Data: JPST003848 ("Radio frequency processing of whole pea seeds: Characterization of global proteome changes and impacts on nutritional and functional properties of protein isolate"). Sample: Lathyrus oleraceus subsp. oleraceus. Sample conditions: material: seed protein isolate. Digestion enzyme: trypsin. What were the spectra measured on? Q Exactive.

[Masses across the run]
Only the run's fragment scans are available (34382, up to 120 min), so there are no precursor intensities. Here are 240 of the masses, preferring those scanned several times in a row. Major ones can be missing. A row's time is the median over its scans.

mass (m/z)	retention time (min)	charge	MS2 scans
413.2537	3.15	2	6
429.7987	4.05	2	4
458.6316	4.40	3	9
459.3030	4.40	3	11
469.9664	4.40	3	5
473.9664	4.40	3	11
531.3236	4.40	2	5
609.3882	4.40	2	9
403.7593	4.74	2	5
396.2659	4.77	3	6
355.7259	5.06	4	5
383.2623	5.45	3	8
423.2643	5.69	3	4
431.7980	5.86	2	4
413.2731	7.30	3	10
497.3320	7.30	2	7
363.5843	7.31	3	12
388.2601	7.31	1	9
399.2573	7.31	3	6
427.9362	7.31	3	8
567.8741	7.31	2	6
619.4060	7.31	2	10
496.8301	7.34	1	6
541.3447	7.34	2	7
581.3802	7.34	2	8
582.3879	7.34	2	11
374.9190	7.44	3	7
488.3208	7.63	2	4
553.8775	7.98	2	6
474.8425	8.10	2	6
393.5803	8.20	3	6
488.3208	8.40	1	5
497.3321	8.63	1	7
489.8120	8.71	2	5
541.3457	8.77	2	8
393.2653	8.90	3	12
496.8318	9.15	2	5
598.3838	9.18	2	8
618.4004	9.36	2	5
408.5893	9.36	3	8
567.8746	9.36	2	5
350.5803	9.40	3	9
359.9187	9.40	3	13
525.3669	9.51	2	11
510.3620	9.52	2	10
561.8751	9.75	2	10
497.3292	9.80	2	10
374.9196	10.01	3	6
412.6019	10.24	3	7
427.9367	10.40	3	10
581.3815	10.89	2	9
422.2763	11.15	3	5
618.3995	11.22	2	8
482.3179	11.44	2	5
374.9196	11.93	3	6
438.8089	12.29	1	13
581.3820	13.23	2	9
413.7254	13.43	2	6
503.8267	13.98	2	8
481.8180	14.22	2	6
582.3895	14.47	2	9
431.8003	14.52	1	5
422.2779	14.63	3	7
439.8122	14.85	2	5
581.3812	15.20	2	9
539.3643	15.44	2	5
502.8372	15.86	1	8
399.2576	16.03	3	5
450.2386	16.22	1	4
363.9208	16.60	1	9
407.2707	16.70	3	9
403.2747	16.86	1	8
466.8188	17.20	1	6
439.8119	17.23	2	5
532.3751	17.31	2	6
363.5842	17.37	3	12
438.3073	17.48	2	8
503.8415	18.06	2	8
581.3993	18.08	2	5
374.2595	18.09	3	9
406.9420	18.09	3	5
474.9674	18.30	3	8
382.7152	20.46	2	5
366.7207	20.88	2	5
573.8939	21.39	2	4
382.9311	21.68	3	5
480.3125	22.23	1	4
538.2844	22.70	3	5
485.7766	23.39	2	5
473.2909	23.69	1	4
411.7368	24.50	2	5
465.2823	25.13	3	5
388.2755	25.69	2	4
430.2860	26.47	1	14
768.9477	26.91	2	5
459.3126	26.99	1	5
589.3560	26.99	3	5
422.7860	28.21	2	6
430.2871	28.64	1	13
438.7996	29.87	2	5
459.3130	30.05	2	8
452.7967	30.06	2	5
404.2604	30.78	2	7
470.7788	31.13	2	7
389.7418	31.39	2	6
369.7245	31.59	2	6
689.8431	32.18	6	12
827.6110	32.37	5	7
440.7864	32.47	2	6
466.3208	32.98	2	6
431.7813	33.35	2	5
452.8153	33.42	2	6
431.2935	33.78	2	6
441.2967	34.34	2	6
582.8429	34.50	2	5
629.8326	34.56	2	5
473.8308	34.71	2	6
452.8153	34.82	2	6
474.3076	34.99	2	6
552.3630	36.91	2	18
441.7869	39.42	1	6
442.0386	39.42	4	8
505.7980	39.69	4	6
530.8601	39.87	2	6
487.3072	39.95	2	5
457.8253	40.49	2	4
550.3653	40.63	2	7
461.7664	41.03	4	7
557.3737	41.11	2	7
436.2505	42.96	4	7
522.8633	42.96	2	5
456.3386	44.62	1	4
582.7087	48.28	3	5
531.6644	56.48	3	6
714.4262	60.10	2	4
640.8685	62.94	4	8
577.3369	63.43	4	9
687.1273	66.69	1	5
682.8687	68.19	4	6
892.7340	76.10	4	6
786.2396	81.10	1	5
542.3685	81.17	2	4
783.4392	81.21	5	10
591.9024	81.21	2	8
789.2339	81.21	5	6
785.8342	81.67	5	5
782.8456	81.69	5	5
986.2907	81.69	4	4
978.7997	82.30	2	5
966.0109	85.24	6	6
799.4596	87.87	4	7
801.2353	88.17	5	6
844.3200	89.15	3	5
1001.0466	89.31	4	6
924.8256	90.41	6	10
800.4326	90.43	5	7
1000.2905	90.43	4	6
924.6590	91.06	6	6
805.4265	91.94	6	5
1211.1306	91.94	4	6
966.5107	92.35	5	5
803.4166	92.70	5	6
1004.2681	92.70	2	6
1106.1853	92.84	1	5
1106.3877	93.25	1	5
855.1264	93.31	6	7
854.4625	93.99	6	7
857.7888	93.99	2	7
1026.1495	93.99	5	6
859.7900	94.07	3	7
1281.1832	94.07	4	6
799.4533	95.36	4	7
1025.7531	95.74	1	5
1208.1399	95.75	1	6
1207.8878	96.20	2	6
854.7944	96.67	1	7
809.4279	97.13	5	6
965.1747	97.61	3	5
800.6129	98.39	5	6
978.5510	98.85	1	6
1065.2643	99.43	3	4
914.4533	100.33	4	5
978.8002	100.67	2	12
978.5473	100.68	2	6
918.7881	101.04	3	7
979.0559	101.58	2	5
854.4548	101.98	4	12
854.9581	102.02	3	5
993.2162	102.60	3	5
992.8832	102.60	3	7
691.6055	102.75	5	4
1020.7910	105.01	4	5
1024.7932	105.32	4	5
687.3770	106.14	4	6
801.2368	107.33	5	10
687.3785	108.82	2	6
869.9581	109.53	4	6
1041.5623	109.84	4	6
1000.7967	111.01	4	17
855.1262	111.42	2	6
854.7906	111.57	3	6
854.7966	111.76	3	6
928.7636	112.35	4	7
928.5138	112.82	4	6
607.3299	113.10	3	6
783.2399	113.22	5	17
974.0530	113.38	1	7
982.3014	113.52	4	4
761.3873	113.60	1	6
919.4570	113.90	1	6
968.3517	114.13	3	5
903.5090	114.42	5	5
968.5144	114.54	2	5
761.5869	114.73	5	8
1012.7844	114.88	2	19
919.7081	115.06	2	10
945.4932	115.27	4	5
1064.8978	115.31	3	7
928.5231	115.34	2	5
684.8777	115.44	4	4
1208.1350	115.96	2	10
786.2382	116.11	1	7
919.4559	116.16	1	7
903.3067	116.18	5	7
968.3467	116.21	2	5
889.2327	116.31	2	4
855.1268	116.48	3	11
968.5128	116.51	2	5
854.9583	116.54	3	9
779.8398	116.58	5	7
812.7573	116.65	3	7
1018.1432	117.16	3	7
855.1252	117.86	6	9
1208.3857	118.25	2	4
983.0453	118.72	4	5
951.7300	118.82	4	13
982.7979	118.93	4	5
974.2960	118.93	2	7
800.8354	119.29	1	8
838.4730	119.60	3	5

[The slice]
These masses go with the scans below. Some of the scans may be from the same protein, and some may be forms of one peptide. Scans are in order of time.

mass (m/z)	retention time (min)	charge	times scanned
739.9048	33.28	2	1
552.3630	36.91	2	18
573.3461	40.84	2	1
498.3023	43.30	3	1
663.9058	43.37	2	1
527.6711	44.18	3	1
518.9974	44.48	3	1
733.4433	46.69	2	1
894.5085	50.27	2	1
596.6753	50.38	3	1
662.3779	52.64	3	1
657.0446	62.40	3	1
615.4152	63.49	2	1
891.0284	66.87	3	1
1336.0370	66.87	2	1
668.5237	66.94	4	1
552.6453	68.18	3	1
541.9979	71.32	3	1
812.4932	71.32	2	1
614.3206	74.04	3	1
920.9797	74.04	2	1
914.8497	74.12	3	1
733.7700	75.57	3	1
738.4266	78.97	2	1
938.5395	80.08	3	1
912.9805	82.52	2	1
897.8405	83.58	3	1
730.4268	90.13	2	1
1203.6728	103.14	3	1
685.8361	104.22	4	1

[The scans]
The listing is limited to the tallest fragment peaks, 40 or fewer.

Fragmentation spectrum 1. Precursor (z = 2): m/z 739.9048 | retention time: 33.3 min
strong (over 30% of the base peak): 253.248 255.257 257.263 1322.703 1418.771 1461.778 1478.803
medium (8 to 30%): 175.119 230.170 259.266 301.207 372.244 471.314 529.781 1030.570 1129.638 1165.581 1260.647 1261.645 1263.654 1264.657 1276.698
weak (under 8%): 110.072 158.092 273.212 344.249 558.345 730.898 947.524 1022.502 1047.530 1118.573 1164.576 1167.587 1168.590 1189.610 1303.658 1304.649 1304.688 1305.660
Peak assignments: y1-NH3 (158.092), y1 (175.119), whole tag (230.170), precursor-H2O++ (730.898), a10 (1276.698), b10 (1304.688), precursor (1478.803)
Candidate sequences:
* [+229.1629]-VGIGFFGEVFR + a sodium ion in place of a proton (+21.982 Da) (site open), probability 35%
* [+229.1629]-AAEDSFLDLIR, probability 10%
Different peptides fit this precursor.

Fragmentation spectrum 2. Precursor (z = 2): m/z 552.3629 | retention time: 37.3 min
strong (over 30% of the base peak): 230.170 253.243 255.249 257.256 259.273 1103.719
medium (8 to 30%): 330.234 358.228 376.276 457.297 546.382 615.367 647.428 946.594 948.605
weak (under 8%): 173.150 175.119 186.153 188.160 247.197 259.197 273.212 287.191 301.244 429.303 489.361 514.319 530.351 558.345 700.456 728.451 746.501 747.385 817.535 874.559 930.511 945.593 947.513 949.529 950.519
Peak assignments: whole tag (230.170), a1 (259.197), b1 (287.191), a2 (330.234), b2 (358.228), y1 (376.276), a3 (429.303), b3 (457.297), y2 (489.361), a4 (530.351), y3 (546.382), b4 (558.345), b5 (615.367), y4 (647.428), a6 (700.456), b6 (728.451), y5 (746.501), y6 (817.535), precursor (1103.719)
Candidate sequences:
* [+229.1629]-GAVTGIK[+229.1629], probability 50%
* [+229.1629]-GAVTGLK[+229.1629], probability 50%
I/L variants: identical fragment masses.

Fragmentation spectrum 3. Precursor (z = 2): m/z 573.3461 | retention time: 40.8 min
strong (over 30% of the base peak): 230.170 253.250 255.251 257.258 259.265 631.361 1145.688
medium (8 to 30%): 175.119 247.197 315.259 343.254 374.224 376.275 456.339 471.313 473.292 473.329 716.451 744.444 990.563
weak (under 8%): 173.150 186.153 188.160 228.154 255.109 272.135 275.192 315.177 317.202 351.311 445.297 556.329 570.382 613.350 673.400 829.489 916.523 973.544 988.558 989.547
Peak assignments: y1 (175.119), whole tag (230.170), y3-NH3 (272.135), y5 (473.292), y7-H2O (613.350), y7 (631.361), b5 (673.400), a6 (716.451), b6 (744.444), precursor (1145.688)
Candidate sequences:
* [+229.1629]-TALSAALGGR, probability 90%

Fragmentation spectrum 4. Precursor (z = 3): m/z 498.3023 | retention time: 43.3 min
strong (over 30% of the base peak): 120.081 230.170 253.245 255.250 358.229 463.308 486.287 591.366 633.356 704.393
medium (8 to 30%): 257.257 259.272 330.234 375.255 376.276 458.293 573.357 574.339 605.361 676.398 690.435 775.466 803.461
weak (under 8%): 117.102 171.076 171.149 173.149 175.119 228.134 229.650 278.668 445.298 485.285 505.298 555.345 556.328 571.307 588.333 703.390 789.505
Peak assignments: immonium F (120.081), int VQ (228.134), whole tag (230.170), a1 (330.234), b1 (358.229), y1 (376.276), y2-H2O (445.298), a2 (458.293), y2 (463.308), b2 (486.287), y3-H2O (573.357), y3-NH3 (574.339), y3 (591.366), a3 (605.361), b3 (633.356), a4 (676.398), y4 (690.435), b4 (704.393), a5 (775.466), y5 (789.505), b5 (803.461)
Candidate sequences:
* [+229.1629]-QQFAVVQSK[+229.1629], probability 99%

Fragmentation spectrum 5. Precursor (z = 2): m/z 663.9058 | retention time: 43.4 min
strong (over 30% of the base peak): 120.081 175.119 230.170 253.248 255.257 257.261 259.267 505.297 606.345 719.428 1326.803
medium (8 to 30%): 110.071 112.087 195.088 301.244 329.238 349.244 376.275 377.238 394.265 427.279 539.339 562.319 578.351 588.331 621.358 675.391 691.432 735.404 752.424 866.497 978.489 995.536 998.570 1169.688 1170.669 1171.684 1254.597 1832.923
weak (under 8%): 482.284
Peak assignments: whole tag (230.170), a1 (301.244), b1 (329.238), y1 (376.275), y2 (539.339), b5 (675.391), y7 (998.570), precursor (1326.803)
Candidate sequences:
* [+229.1629]-VTGTSLYK[+229.1629], probability 90%

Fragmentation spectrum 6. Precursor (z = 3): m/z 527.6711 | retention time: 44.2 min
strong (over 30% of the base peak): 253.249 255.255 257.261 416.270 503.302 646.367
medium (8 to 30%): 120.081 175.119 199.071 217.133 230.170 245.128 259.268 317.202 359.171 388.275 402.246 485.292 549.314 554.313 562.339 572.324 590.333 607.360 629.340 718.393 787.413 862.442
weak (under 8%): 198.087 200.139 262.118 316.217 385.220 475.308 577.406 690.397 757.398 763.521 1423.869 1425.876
Peak assignments: immonium F (120.081), whole tag (230.170), a3 (763.521)
Candidate sequences:
* [+229.1629]-K[+229.1629]GFTALEK[+229.1629], probability 60%
Further peaks fit a co-eluting peptide: [+229.1629]-SVSSQSEPFNLR, charge 3, m/z 527.28; its peaks: y1 (175.119), y3 (402.246), b2 (416.270), b3 (503.302), y4 (549.314), b4 (590.333), y5 (646.367), b5 (718.393), y7 (862.442)

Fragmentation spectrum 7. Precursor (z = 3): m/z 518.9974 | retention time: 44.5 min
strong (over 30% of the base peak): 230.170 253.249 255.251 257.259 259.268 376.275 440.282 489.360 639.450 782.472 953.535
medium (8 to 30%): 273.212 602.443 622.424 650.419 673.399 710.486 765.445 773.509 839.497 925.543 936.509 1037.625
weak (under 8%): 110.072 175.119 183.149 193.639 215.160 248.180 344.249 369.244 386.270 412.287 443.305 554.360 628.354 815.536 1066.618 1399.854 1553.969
Peak assignments: b1++ (193.639), whole tag (230.170), y1 (376.275), b1 (386.270), b2-NH3 (440.282), y2 (489.360), b3 (554.360), y3 (602.443), b4-NH3 (650.419), b5-NH3 (765.445), y5 (773.509), b5 (782.472), b6 (839.497), a7 (925.543), b7-NH3 (936.509), b7 (953.535), b8 (1066.618)
Candidate sequences:
* [+229.1629]-RAPIDGNLLK[+229.1629], probability 99%

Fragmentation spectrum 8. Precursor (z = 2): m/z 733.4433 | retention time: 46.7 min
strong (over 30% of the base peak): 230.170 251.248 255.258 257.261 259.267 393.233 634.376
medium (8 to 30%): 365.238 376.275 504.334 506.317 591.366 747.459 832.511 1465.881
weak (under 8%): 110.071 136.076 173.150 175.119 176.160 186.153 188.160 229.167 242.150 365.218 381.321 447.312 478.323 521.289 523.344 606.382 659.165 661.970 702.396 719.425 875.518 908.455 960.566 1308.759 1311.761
Peak assignments: immonium Y (136.076), whole tag (230.170), a1 (365.238), y1 (376.275), b1 (393.233), y2 (447.312), a2 (478.323), y3 (504.334), b2 (506.317), y4 (591.366), a3 (606.382), b3 (634.376), y5-NH3 (702.396), y5 (719.425), b4 (747.459), y6 (832.511), b5 (875.518), y7 (960.566), precursor (1465.881)
Candidate sequences:
* [+229.1629]-YLQLQSGAK[+229.1629], probability 99%

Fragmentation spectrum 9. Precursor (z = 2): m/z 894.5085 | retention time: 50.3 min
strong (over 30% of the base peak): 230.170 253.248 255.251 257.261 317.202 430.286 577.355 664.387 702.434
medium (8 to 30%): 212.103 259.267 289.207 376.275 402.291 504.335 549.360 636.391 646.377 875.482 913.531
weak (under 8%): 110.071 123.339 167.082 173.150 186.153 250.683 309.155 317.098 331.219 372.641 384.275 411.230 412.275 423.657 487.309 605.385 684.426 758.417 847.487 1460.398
Peak assignments: int PN (212.103), whole tag (230.170), a1 (289.207), int PNP (309.155), b1 (317.202), y1 (376.275), a2 (402.291), b2-H2O (412.275), b2 (430.286), y2-NH3 (487.309), y2 (504.335), a3 (549.360), b3 (577.355), y3 (605.385), a4 (636.391), b4-H2O (646.377), b4 (664.387), y4-H2O (684.426), y4 (702.434), a6 (847.487), b6 (875.482), y6 (913.531)
Candidate sequences:
* [+229.1629]-SIFSPNPNPTQK[+229.1629], probability 99%

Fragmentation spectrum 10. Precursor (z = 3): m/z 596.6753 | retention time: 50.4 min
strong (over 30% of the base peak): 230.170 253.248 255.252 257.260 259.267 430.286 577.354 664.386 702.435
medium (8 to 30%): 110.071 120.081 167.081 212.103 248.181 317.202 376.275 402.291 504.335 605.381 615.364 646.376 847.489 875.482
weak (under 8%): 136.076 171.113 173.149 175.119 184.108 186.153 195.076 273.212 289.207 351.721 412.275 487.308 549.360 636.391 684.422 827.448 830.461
The same neutral mass as scan 9, in a different charge state and at about the same time. The peaks in common include scan 9's b2, b3, b4, b6, y1, y2, y3 and y4.
Peak assignments: immonium F (120.081), int PN-CO (184.108), int PN (212.103), whole tag (230.170), a1 (289.207), b1 (317.202), y4++ (351.721), y1 (376.275), a2 (402.291), b2-H2O (412.275), b2 (430.286), y2-NH3 (487.308), y2 (504.335), a3 (549.360), b3 (577.354), y3 (605.381), a4 (636.391), b4-H2O (646.376), b4 (664.386), y4-H2O (684.422), y4 (702.435), a6 (847.489), b6 (875.482)
Candidate sequences:
* [+229.1629]-SIFSPNPNPTQK[+229.1629], probability 99%

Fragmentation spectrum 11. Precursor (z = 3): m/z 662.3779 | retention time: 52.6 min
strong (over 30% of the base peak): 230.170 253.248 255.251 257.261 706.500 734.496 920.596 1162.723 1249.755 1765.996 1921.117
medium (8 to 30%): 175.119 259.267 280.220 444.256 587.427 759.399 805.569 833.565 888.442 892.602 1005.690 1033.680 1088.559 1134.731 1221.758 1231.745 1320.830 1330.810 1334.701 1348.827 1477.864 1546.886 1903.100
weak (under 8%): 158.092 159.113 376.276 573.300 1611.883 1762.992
Peak assignments: y1-NH3 (158.092), y1 (175.119), whole tag (230.170), y4-CH4SO (444.256), y5-CH4SO (573.300), b1 (587.427), a2 (706.500), b2 (734.496), y7-CH4SO (759.399), a3 (805.569), b3 (833.565), y8-CH4SO (888.442), a4 (892.602), b4 (920.596), a5 (1005.690), b5 (1033.680), y10-CH4SO (1088.559), a6 (1134.731), b6 (1162.723), a7 (1221.758), b7-H2O (1231.745), b7 (1249.755), a8 (1320.830), b8-H2O (1330.810), y12-CH4SO (1334.701), b8 (1348.827), b9 (1477.864), b10-H2O (1546.886)
Candidate sequences:
* [+229.1629]-K[+229.1629]FVSLESVESVM[+15.9949]R, probability 99%

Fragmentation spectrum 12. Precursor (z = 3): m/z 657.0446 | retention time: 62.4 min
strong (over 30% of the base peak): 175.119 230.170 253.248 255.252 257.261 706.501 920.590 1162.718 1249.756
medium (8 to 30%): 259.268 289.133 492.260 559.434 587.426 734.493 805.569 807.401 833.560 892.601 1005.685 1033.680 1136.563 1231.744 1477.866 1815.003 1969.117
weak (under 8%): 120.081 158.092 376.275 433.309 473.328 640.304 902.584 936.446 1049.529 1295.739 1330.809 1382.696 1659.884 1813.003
Compared with scan 11, this peptide measures about 16.00 Da lighter. Shared peaks include that scan's b2, b3, b4, b5, b6, b7, b9 and y1.
Peak assignments: immonium F (120.081), y1-NH3 (158.092), y1 (175.119), whole tag (230.170), y2-NH3 (289.133), y4 (492.260), a1 (559.434), b1 (587.426), a2 (706.501), b2 (734.493), a3 (805.569), y7 (807.401), b3 (833.560), a4 (892.601), b4-H2O (902.584), b4 (920.590), y8 (936.446), a5 (1005.685), b5 (1033.680), y9 (1049.529), y10 (1136.563), b6 (1162.718), b7-H2O (1231.744), b7 (1249.756), b8-H2O (1330.809), y12 (1382.696), b9 (1477.866), precursor (1969.117)
Candidate sequences:
* [+229.1629]-K[+229.1629]FVSLESVESVMR, probability 99%

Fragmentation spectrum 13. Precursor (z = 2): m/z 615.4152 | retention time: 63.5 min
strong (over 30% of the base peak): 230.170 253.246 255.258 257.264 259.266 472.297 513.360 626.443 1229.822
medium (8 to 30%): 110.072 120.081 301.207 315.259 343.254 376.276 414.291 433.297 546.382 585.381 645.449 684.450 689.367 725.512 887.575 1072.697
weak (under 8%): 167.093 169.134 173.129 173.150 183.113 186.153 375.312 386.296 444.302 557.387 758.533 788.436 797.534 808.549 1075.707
Peak assignments: whole tag (230.170), a1 (315.259), b1 (343.254), y1 (376.276), y2 (433.297), a2 (444.302), b2 (472.297), y3 (546.382), a3 (557.387), b3 (585.381), y4 (645.449), b4 (684.450), y5 (758.533), b5 (797.534), y6 (887.575), precursor (1229.822)
Candidate sequences:
* [+229.1629]-IEIVLGK[+229.1629], probability 99%

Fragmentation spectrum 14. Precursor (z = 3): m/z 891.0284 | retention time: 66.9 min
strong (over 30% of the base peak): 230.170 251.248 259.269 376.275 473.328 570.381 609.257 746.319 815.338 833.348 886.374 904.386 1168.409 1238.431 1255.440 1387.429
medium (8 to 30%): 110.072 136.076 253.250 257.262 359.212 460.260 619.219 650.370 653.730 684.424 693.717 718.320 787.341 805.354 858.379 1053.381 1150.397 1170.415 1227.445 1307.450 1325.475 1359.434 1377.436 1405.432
Peak assignments: immonium H (110.072), immonium Y (136.076), whole tag (230.170), b1 (359.212), y1 (376.275), b2 (460.260), y2 (473.328), y3 (570.381), b3 (609.257), b9-H2O++ (619.219), y4 (684.424), b10-H2O++ (693.717), a4 (718.320), b4 (746.319), a5 (805.354), b5-H2O (815.338), b5 (833.348), b6-H2O (886.374), b6 (904.386), b7 (1053.381), b8-H2O (1150.397), b8 (1168.409), a9 (1227.445), b9 (1255.440)
Candidate sequences:
* [+229.1629]-ETC[+45.9877]HSAC[+45.9877]DSC[+45.9877]IC[+45.9877]AYSNPPK[+229.1629], probability 90%

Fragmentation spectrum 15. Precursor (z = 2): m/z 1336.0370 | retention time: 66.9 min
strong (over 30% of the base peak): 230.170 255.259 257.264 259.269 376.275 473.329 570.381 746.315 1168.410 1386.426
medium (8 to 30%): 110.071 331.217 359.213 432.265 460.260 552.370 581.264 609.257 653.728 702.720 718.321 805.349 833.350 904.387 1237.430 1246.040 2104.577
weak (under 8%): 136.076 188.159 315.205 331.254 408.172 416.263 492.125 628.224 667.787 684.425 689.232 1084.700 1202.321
The same neutral mass as scan 14, at another charge and at about the same time. The peaks in common include scan 14's b4, b5, b6, b8, y1, y2, y3 and y4.
Peak assignments: immonium H (110.071), immonium Y (136.076), whole tag (230.170), a1 (331.217), b1 (359.213), y1 (376.275), a2 (432.265), b2 (460.260), y2 (473.329), y3-H2O (552.370), y3 (570.381), a3 (581.264), b3 (609.257), b9++ (628.224), y4 (684.425), b10++ (702.720), a4 (718.321), b4 (746.315), a5 (805.349), b5 (833.350), b6 (904.387), b8 (1168.410), b9-H2O (1237.430), b10-H2O (1386.426)
Candidate sequences:
* [+229.1629]-ETC[+45.9877]HSAC[+45.9877]DSC[+45.9877]IC[+45.9877]AYSNPPK[+229.1629], probability 90%

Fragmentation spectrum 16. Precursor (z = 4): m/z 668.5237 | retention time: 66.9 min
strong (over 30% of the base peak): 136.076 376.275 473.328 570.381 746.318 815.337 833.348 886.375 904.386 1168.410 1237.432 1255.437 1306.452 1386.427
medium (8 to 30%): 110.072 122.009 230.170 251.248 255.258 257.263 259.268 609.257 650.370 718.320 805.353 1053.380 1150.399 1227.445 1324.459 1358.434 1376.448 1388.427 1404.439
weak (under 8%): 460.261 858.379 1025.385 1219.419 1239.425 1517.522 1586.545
Same neutral mass as scan 14, at another charge and at about the same time. Recurring here: scan 14's b5, b6, b7, b8, b9, y1, y2 and y3.
Peak assignments: immonium H (110.072), immonium Y (136.076), whole tag (230.170), y1 (376.275), b2 (460.261), y2 (473.328), y3 (570.381), b3 (609.257), a4 (718.320), b4 (746.318), a5 (805.353), b5-H2O (815.337), b5 (833.348), b6-H2O (886.375), b6 (904.386), a7 (1025.385), b7 (1053.380), b8-H2O (1150.399), b8 (1168.410), a9 (1227.445), b9-H2O (1237.432), b9 (1255.437), a10 (1376.448), b10-H2O (1386.427), b10 (1404.439), b11 (1517.522)
Candidate sequences:
* [+229.1629]-ETC[+45.9877]HSAC[+45.9877]DSC[+45.9877]IC[+45.9877]AYSNPPK[+229.1629], probability 90%

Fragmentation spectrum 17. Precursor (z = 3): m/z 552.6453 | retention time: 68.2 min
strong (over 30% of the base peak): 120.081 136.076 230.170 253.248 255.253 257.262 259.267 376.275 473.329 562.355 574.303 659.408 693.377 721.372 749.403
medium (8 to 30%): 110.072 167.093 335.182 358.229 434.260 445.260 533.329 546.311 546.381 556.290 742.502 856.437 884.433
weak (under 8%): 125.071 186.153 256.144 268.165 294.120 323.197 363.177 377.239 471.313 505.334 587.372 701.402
Peak assignments: immonium F (120.081), immonium Y (136.076), whole tag (230.170), b1 (358.229), y1 (376.275), b2 (445.260), a3 (546.311), b3-H2O (556.290), y2 (562.355), b3 (574.303), y3 (659.408), a4 (693.377), b4 (721.372), a5 (856.437), b5 (884.433)
Candidate sequences:
* [+229.1629]-QSEFYLPWK[+229.1629], probability 99%

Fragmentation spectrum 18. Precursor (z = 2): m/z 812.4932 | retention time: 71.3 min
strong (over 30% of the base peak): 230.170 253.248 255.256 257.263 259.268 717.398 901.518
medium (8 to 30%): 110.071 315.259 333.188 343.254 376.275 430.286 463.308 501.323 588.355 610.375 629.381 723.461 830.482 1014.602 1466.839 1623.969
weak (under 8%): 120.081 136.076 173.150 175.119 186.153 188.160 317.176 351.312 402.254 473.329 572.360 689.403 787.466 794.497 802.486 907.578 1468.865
Peak assignments: immonium F (120.081), whole tag (230.170), a1 (315.259), b1 (343.254), y1 (376.275), b2 (430.286), y2 (463.308), a3 (473.329), b3 (501.323), b4 (588.355), y3 (610.375), a5 (689.403), b5 (717.398), y4 (723.461), y5 (794.497), a6 (802.486), b6 (830.482), b7 (901.518), y6 (907.578), b8 (1014.602), precursor (1623.969)
Candidate sequences:
* [+229.1629]-LSASELAIFSK[+229.1629], probability 99%

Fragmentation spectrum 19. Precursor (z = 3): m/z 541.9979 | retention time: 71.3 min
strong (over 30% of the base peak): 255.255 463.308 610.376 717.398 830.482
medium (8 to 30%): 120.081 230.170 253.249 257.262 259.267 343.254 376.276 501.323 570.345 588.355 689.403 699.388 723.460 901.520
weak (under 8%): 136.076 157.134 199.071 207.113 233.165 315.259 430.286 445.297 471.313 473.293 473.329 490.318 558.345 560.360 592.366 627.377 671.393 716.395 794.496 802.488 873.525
The same neutral mass as scan 18, at another charge and at about the same time. Recurring here: scan 18's b5, b6, b7, y1, y2, y3, y4 and y5.
Peak assignments: immonium F (120.081), whole tag (230.170), a1 (315.259), b1 (343.254), y1 (376.276), b2 (430.286), y2-H2O (445.297), y2 (463.308), a3 (473.329), b3 (501.323), a4 (560.360), b4-H2O (570.345), b4 (588.355), y3-H2O (592.366), y3 (610.376), a5 (689.403), b5-H2O (699.388), b5 (717.398), y4 (723.460), y5 (794.496), a6 (802.488), b6 (830.482), a7 (873.525), b7 (901.520)
Candidate sequences:
* [+229.1629]-LSASELAIFSK[+229.1629], probability 99%

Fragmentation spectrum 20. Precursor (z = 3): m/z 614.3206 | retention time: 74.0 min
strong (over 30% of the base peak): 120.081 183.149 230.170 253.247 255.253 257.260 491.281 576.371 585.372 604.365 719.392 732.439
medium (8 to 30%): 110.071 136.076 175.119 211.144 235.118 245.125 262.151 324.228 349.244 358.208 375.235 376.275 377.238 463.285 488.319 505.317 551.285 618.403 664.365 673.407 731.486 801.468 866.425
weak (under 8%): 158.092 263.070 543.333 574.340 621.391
Peak assignments: immonium F (120.081), y1-NH3 (158.092), y1 (175.119), int PI-CO (183.149), int PI (211.144), whole tag (230.170), y2-NH3 (245.125), y2 (262.151), int DM[+15.9949] (263.070), int PIL (324.228), a1 (349.244), y3-NH3 (358.208), y3 (375.235), b1 (377.238), a2 (463.285), y4 (488.319), b2 (491.281), a3 (576.371), y5 (585.372), b3 (604.365), b4 (719.392), y6 (732.439), b5 (866.425)
Candidate sequences:
* [+229.1629]-FNIDM[+15.9949]NEFPILSR, probability 99%
Further peaks fit a co-eluting peptide: [+229.1629]-TVSGVAGPLVILEK[+229.1629], charge 3, m/z 614.39; its peaks: y1 (376.275), y2 (505.317), b4 (574.340), y3 (618.403), b5 (673.407), y4 (731.486), b7 (801.468)

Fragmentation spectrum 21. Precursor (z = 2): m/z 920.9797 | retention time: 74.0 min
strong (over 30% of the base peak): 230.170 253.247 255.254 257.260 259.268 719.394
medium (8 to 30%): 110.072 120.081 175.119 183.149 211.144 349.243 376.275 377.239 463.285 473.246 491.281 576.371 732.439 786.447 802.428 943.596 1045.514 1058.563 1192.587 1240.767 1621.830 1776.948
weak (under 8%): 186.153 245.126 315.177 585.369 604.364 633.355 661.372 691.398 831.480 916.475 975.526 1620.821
The same neutral mass as scan 20, at another charge and at about the same time. The peaks in common include that scan's b1, b2, b3, b4, y1, y5 and y6.
Peak assignments: immonium F (120.081), y1 (175.119), whole tag (230.170), y2-NH3 (245.126), a1 (349.243), b1 (377.239), a2 (463.285), b2 (491.281), a3 (576.371), y5 (585.369), b3 (604.364), a4 (691.398), b4 (719.394), y6 (732.439), b5-CH4SO (802.428), b6-CH4SO (916.475), y8 (975.526), b7-CH4SO (1045.514), y9-CH4SO (1058.563), b8-CH4SO (1192.587)
Candidate sequences:
* [+229.1629]-FNIDM[+15.9949]NEFPILSR, probability 99%

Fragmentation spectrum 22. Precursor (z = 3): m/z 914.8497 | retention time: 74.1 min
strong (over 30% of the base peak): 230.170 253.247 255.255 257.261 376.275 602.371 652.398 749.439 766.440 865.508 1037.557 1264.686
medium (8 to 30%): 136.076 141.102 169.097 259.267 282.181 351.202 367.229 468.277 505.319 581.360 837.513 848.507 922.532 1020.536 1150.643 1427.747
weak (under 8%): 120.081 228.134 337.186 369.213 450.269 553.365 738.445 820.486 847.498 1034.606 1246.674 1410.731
Peak assignments: immonium F (120.081), immonium Y (136.076), int PA-CO (141.102), int PA (169.097), int LN (228.134), whole tag (230.170), b3-H2O++ (282.181), b1 (367.229), int PAIS (369.213), y1 (376.275), b2-H2O (450.269), b2 (468.277), y2 (505.319), a3 (553.365), b3 (581.360), y3 (602.371), b4 (652.398), a5 (738.445), y4 (749.439), b5 (766.440), a6 (837.513), b6-H2O (847.498), y5 (848.507), b6 (865.508), b7 (922.532), b8-NH3 (1020.536), y7 (1034.606), b8 (1037.557), b9 (1150.643), b10-H2O (1246.674), b10 (1264.686), b11-NH3 (1410.731), b11 (1427.747)
Candidate sequences:
* [+229.1629]-HTLANVGDLNYPAISVVFPEK[+229.1629], probability 99%

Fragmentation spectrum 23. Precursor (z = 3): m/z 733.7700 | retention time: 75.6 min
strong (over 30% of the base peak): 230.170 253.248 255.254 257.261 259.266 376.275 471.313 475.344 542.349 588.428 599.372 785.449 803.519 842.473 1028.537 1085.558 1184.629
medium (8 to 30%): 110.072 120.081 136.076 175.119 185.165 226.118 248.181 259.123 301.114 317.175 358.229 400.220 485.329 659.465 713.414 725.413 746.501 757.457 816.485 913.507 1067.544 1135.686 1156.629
Peak assignments: whole tag (230.170), int GADG (301.114), b1 (358.229), y1 (376.275), b2 (471.313), y2 (475.344), b3 (542.349), y3 (588.428), b4 (599.372), y4 (659.465), y5 (746.501), a5 (757.457), b5 (785.449), y6 (803.519), b6 (842.473), b7 (913.507), b8 (1028.537), b9-H2O (1067.544), b9 (1085.558), a10 (1156.629), b10 (1184.629)
Candidate sequences:
* [+229.1629]-QLAGWGADGVIVGSAIVK[+229.1629], probability 99%

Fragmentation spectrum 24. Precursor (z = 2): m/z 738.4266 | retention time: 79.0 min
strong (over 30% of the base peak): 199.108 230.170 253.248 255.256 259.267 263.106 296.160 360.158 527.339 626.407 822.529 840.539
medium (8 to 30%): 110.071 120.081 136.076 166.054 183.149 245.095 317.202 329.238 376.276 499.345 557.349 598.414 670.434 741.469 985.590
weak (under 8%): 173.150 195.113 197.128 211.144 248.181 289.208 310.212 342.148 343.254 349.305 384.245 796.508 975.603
Peak assignments: immonium Y (136.076), y1 (166.054), int PI-CO (183.149), int PP (195.113), y2-CH4SO (199.108), int PI (211.144), whole tag (230.170), y2-H2O (245.095), y2 (263.106), a1 (289.208), y3-CH4SO (296.160), int PIV (310.212), b1 (317.202), y3-H2O (342.148), y3 (360.158), a3 (499.345), b3 (527.339), a4 (598.414), b4 (626.407), b6-H2O (822.529), b6 (840.539), b7-H2O (985.590)
Candidate sequences:
* [+229.1629]-SPIVITYLPPM[+15.9949], probability 99%

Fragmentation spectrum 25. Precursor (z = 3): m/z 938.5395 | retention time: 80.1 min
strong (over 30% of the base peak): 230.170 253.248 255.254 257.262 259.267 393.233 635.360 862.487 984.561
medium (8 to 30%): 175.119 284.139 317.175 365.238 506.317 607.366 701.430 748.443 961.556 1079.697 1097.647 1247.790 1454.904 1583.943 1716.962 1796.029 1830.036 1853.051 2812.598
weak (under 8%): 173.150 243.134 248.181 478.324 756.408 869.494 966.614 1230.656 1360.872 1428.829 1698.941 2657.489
Peak assignments: y1 (175.119), whole tag (230.170), int IE (243.134), int PW (284.139), a1 (365.238), b1 (393.233), a2 (478.324), b2 (506.317), a3 (607.366), b3 (635.360), y6 (701.430), b4 (748.443), b5 (862.487), y7-H2O (869.494), b6 (961.556), y8 (984.561), y9 (1097.647), b9 (1230.656), y10 (1454.904), y11 (1583.943), b11 (1716.962), y13 (1796.029), b12 (1830.036), y14 (1853.051)
Candidate sequences:
* [+229.1629]-YIEINVGPDEK[+229.1629]LPWVQSVIR, probability 99%

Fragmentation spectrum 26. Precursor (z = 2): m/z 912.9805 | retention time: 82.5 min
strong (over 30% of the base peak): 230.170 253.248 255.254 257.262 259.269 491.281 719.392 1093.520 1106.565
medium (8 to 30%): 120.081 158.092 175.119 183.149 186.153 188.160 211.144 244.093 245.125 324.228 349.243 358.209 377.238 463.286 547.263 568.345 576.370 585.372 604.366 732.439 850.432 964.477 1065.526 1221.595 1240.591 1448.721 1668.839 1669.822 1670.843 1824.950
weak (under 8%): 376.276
Relative to scan 20, the neutral mass is about 15.99 Da lighter. Recurring here: that scan's b1, b2, b3, b4, y1, y5 and y6. Shifted by that mass: that scan's b5 to 850.432.
Peak assignments: immonium F (120.081), y1-NH3 (158.092), y1 (175.119), int PI-CO (183.149), int PI (211.144), whole tag (230.170), int NE (244.093), y2-NH3 (245.125), int PIL (324.228), a1 (349.243), y3-NH3 (358.209), b1 (377.238), a2 (463.286), b2 (491.281), y5-NH3 (568.345), a3 (576.370), y5 (585.372), b3 (604.366), b4 (719.392), y6 (732.439), b5 (850.432), b6 (964.477), a7 (1065.526), b7 (1093.520), y9 (1106.565), y10 (1221.595), b8 (1240.591), y12 (1448.721), precursor (1824.950)
Candidate sequences:
* [+229.1629]-FNIDMNEFPILSR, probability 99%

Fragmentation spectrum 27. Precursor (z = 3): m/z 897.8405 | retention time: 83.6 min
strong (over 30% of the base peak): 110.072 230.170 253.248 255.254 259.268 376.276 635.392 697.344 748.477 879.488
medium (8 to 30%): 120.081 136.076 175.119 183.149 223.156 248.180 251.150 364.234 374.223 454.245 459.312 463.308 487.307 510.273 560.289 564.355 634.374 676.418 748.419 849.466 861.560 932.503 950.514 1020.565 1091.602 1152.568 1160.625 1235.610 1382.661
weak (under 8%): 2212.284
Peak assignments: immonium H (110.072), immonium F (120.081), int LH-CO (223.156), whole tag (230.170), int LH (251.150), int LHL (364.234), b2 (374.223), y1 (376.276), a3 (459.312), y2 (463.308), b3 (487.307), y3 (564.355), b4 (634.374), y4 (635.392), b5 (748.419), y5 (748.477), b6 (849.466), y6 (861.560), b7-H2O (932.503), b7 (950.514), b9 (1152.568), b10-H2O (1235.610), b11 (1382.661)
Candidate sequences:
* [+229.1629]-GSIFNTTSDTEVVLHLIATSK[+229.1629], probability 99%

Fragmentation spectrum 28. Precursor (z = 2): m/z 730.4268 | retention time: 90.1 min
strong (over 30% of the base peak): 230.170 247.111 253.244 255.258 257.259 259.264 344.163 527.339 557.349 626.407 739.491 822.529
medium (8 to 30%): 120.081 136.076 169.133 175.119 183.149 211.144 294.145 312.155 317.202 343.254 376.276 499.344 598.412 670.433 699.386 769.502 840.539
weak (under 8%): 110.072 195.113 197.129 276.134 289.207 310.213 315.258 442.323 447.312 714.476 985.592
Compared with scan 24, the neutral mass is about 16.00 Da lighter. Shared peaks include that scan's b1, b3, b4 and b6. Shifted by that mass: scan 24's y2 to 247.111, y3 to 344.163.
Peak assignments: immonium Y (136.076), int PI-CO (183.149), int PP (195.113), int PI (211.144), whole tag (230.170), y2 (247.111), a1 (289.207), int PIV (310.213), b1 (317.202), y3 (344.163), a3 (499.344), b3 (527.339), a4 (598.412), b4 (626.407), b5 (739.491), b6-H2O (822.529), b6 (840.539), b7-H2O (985.592)
Candidate sequences:
* [+229.1629]-SPIVITYLPPM, probability 99%

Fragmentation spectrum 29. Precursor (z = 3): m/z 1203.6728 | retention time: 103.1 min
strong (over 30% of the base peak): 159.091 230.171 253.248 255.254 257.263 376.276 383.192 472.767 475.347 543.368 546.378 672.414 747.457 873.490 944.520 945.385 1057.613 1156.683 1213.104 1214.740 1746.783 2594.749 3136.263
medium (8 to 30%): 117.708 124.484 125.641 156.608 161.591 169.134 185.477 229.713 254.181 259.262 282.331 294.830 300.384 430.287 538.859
Peak assignments: immonium W (159.091), whole tag (230.171), y1 (376.276), int PVAD (383.192), b2 (430.287), y2 (475.347), b3 (543.368), y3 (546.378), b4 (672.414), y5 (747.457), b6 (873.490), b7 (944.520), b8 (1057.613), b9 (1156.683), y10 (1214.740)
Candidate sequences:
* [+229.1629]-SLLESNALVALGSDWPVADINPLSGINSAVK[+229.1629], probability 90%

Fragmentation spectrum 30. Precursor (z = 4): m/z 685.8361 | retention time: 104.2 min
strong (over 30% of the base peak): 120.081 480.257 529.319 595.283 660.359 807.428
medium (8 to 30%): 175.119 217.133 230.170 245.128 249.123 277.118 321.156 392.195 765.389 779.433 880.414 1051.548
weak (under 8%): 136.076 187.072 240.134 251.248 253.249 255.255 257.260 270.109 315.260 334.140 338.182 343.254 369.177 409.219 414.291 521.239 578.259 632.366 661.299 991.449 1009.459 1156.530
Peak assignments: none made
Candidate sequences: no reliable match

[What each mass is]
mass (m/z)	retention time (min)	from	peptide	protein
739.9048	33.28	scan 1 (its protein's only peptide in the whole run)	[+229.1629]-VGIGFFGEVFR, carrying a sodium ion in place of a proton (+21.982 Da) at an undetermined site (only a guess)	non-specific serine/threonine protein kinase (A0A9D4ZX05), if the peptide is right (rests on one peptide)
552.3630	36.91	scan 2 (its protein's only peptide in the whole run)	[+229.1629]-GAVTGIK[+229.1629] (I or L uncertain)	WD repeat-containing protein ATCSA-1 (A0A9D4WMA8) (rests on one peptide)
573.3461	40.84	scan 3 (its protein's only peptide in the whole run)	[+229.1629]-TALSAALGGR	1-phosphatidylinositol 4-kinase (A0A9D4WL42) (rests on one peptide)
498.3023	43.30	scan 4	[+229.1629]-QQFAVVQSK[+229.1629]	TMEM205-like domain-containing protein (A0A9D4ZYX6)
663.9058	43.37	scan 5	[+229.1629]-VTGTSLYK[+229.1629]	Subtilisin-like protease SBT1.3 (A0A9D5AAG4)
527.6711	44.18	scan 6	[+229.1629]-K[+229.1629]GFTALEK[+229.1629] (uncertain)	glutathione transferase (A0A9D4X606), if the peptide is right
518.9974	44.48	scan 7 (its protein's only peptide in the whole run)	[+229.1629]-RAPIDGNLLK[+229.1629]	Triose phosphate/phosphate translocator, chloroplastic (P21727) (rests on one peptide)
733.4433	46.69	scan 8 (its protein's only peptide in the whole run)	[+229.1629]-YLQLQSGAK[+229.1629]	K Homology domain-containing protein (A0A9D5A148) (rests on one peptide)
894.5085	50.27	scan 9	[+229.1629]-SIFSPNPNPTQK[+229.1629]	TMEM205-like domain-containing protein (A0A9D4ZYX6)
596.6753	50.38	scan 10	[+229.1629]-SIFSPNPNPTQK[+229.1629]	TMEM205-like domain-containing protein (A0A9D4ZYX6)
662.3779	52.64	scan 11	[+229.1629]-K[+229.1629]FVSLESVESVM[+15.9949]R	TMEM205-like domain-containing protein (A0A9D4ZYX6)
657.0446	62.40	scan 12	[+229.1629]-K[+229.1629]FVSLESVESVMR	TMEM205-like domain-containing protein (A0A9D4ZYX6)
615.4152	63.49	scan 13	[+229.1629]-IEIVLGK[+229.1629]	DNA/RNA-binding protein Alba-like domain-containing protein (A0A9D5AJB3)
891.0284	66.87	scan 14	[+229.1629]-ETC[+45.9877]HSAC[+45.9877]DSC[+45.9877]IC[+45.9877]AYSNPPK[+229.1629]	TI1236
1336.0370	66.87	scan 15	[+229.1629]-ETC[+45.9877]HSAC[+45.9877]DSC[+45.9877]IC[+45.9877]AYSNPPK[+229.1629]	TI1236
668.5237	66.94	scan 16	[+229.1629]-ETC[+45.9877]HSAC[+45.9877]DSC[+45.9877]IC[+45.9877]AYSNPPK[+229.1629]	TI1236
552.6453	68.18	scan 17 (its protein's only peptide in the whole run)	[+229.1629]-QSEFYLPWK[+229.1629]	NADH dehydrogenase [ubiquinone] 1 beta subcomplex subunit 7 (A0A9D5A8C7) (rests on one peptide)
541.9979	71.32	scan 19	[+229.1629]-LSASELAIFSK[+229.1629]	Subtilisin-like protease SBT1.3 (A0A9D5AAG4)
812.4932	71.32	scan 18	[+229.1629]-LSASELAIFSK[+229.1629]	Subtilisin-like protease SBT1.3 (A0A9D5AAG4)
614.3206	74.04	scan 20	[+229.1629]-FNIDM[+15.9949]NEFPILSR	glutathione transferase (A0A9D4X606)
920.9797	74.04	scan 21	[+229.1629]-FNIDM[+15.9949]NEFPILSR	glutathione transferase (A0A9D4X606)
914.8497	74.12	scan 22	[+229.1629]-HTLANVGDLNYPAISVVFPEK[+229.1629]	Subtilisin-like protease SBT1.3 (A0A9D5AAG4)
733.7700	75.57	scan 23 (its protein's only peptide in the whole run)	[+229.1629]-QLAGWGADGVIVGSAIVK[+229.1629]	CTPxI, variant 2 (A0A9D4XRJ6) (rests on one peptide)
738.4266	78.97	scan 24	[+229.1629]-SPIVITYLPPM[+15.9949]	Subtilisin-like protease SBT1.3 (A0A9D5AAG4)
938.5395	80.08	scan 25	[+229.1629]-YIEINVGPDEK[+229.1629]LPWVQSVIR	glutathione transferase (A0A9D4X606)
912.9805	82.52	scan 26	[+229.1629]-FNIDMNEFPILSR	glutathione transferase (A0A9D4X606)
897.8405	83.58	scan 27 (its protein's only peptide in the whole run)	[+229.1629]-GSIFNTTSDTEVVLHLIATSK[+229.1629]	amidophosphoribosyltransferase (A0A9D4VTE6) (rests on one peptide)
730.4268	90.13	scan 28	[+229.1629]-SPIVITYLPPM	Subtilisin-like protease SBT1.3 (A0A9D5AAG4)
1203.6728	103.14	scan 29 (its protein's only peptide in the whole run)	[+229.1629]-SLLESNALVALGSDWPVADINPLSGINSAVK[+229.1629]	Protein LONG AFTER FAR-RED 3 (A0A9D5AM64) (rests on one peptide)
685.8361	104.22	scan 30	no label	-

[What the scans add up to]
- Scans 4, 9, 10, 11 and 12: 3 peptides of TMEM205-like domain-containing protein (KIW84_074683, A0A9D4ZYX6). These scans cover residues 106-117, 319-331 and 363-371 of its 539 residues.
- Scans 5, 18, 19, 22, 24 and 28: 4 peptides of Subtilisin-like protease SBT1.3 (KIW84_065493, A0A9D5AAG4). These scans cover residues 373-380, 655-665, 673-693 and 774-784 of its 784 residues.
- Scans 20, 21, 25 and 26: 2 peptides of glutathione transferase (KIW84_040046, A0A9D4X606). These scans cover residues 172-191 and 232-244 of its 272 residues. Scan 6 may belong here too.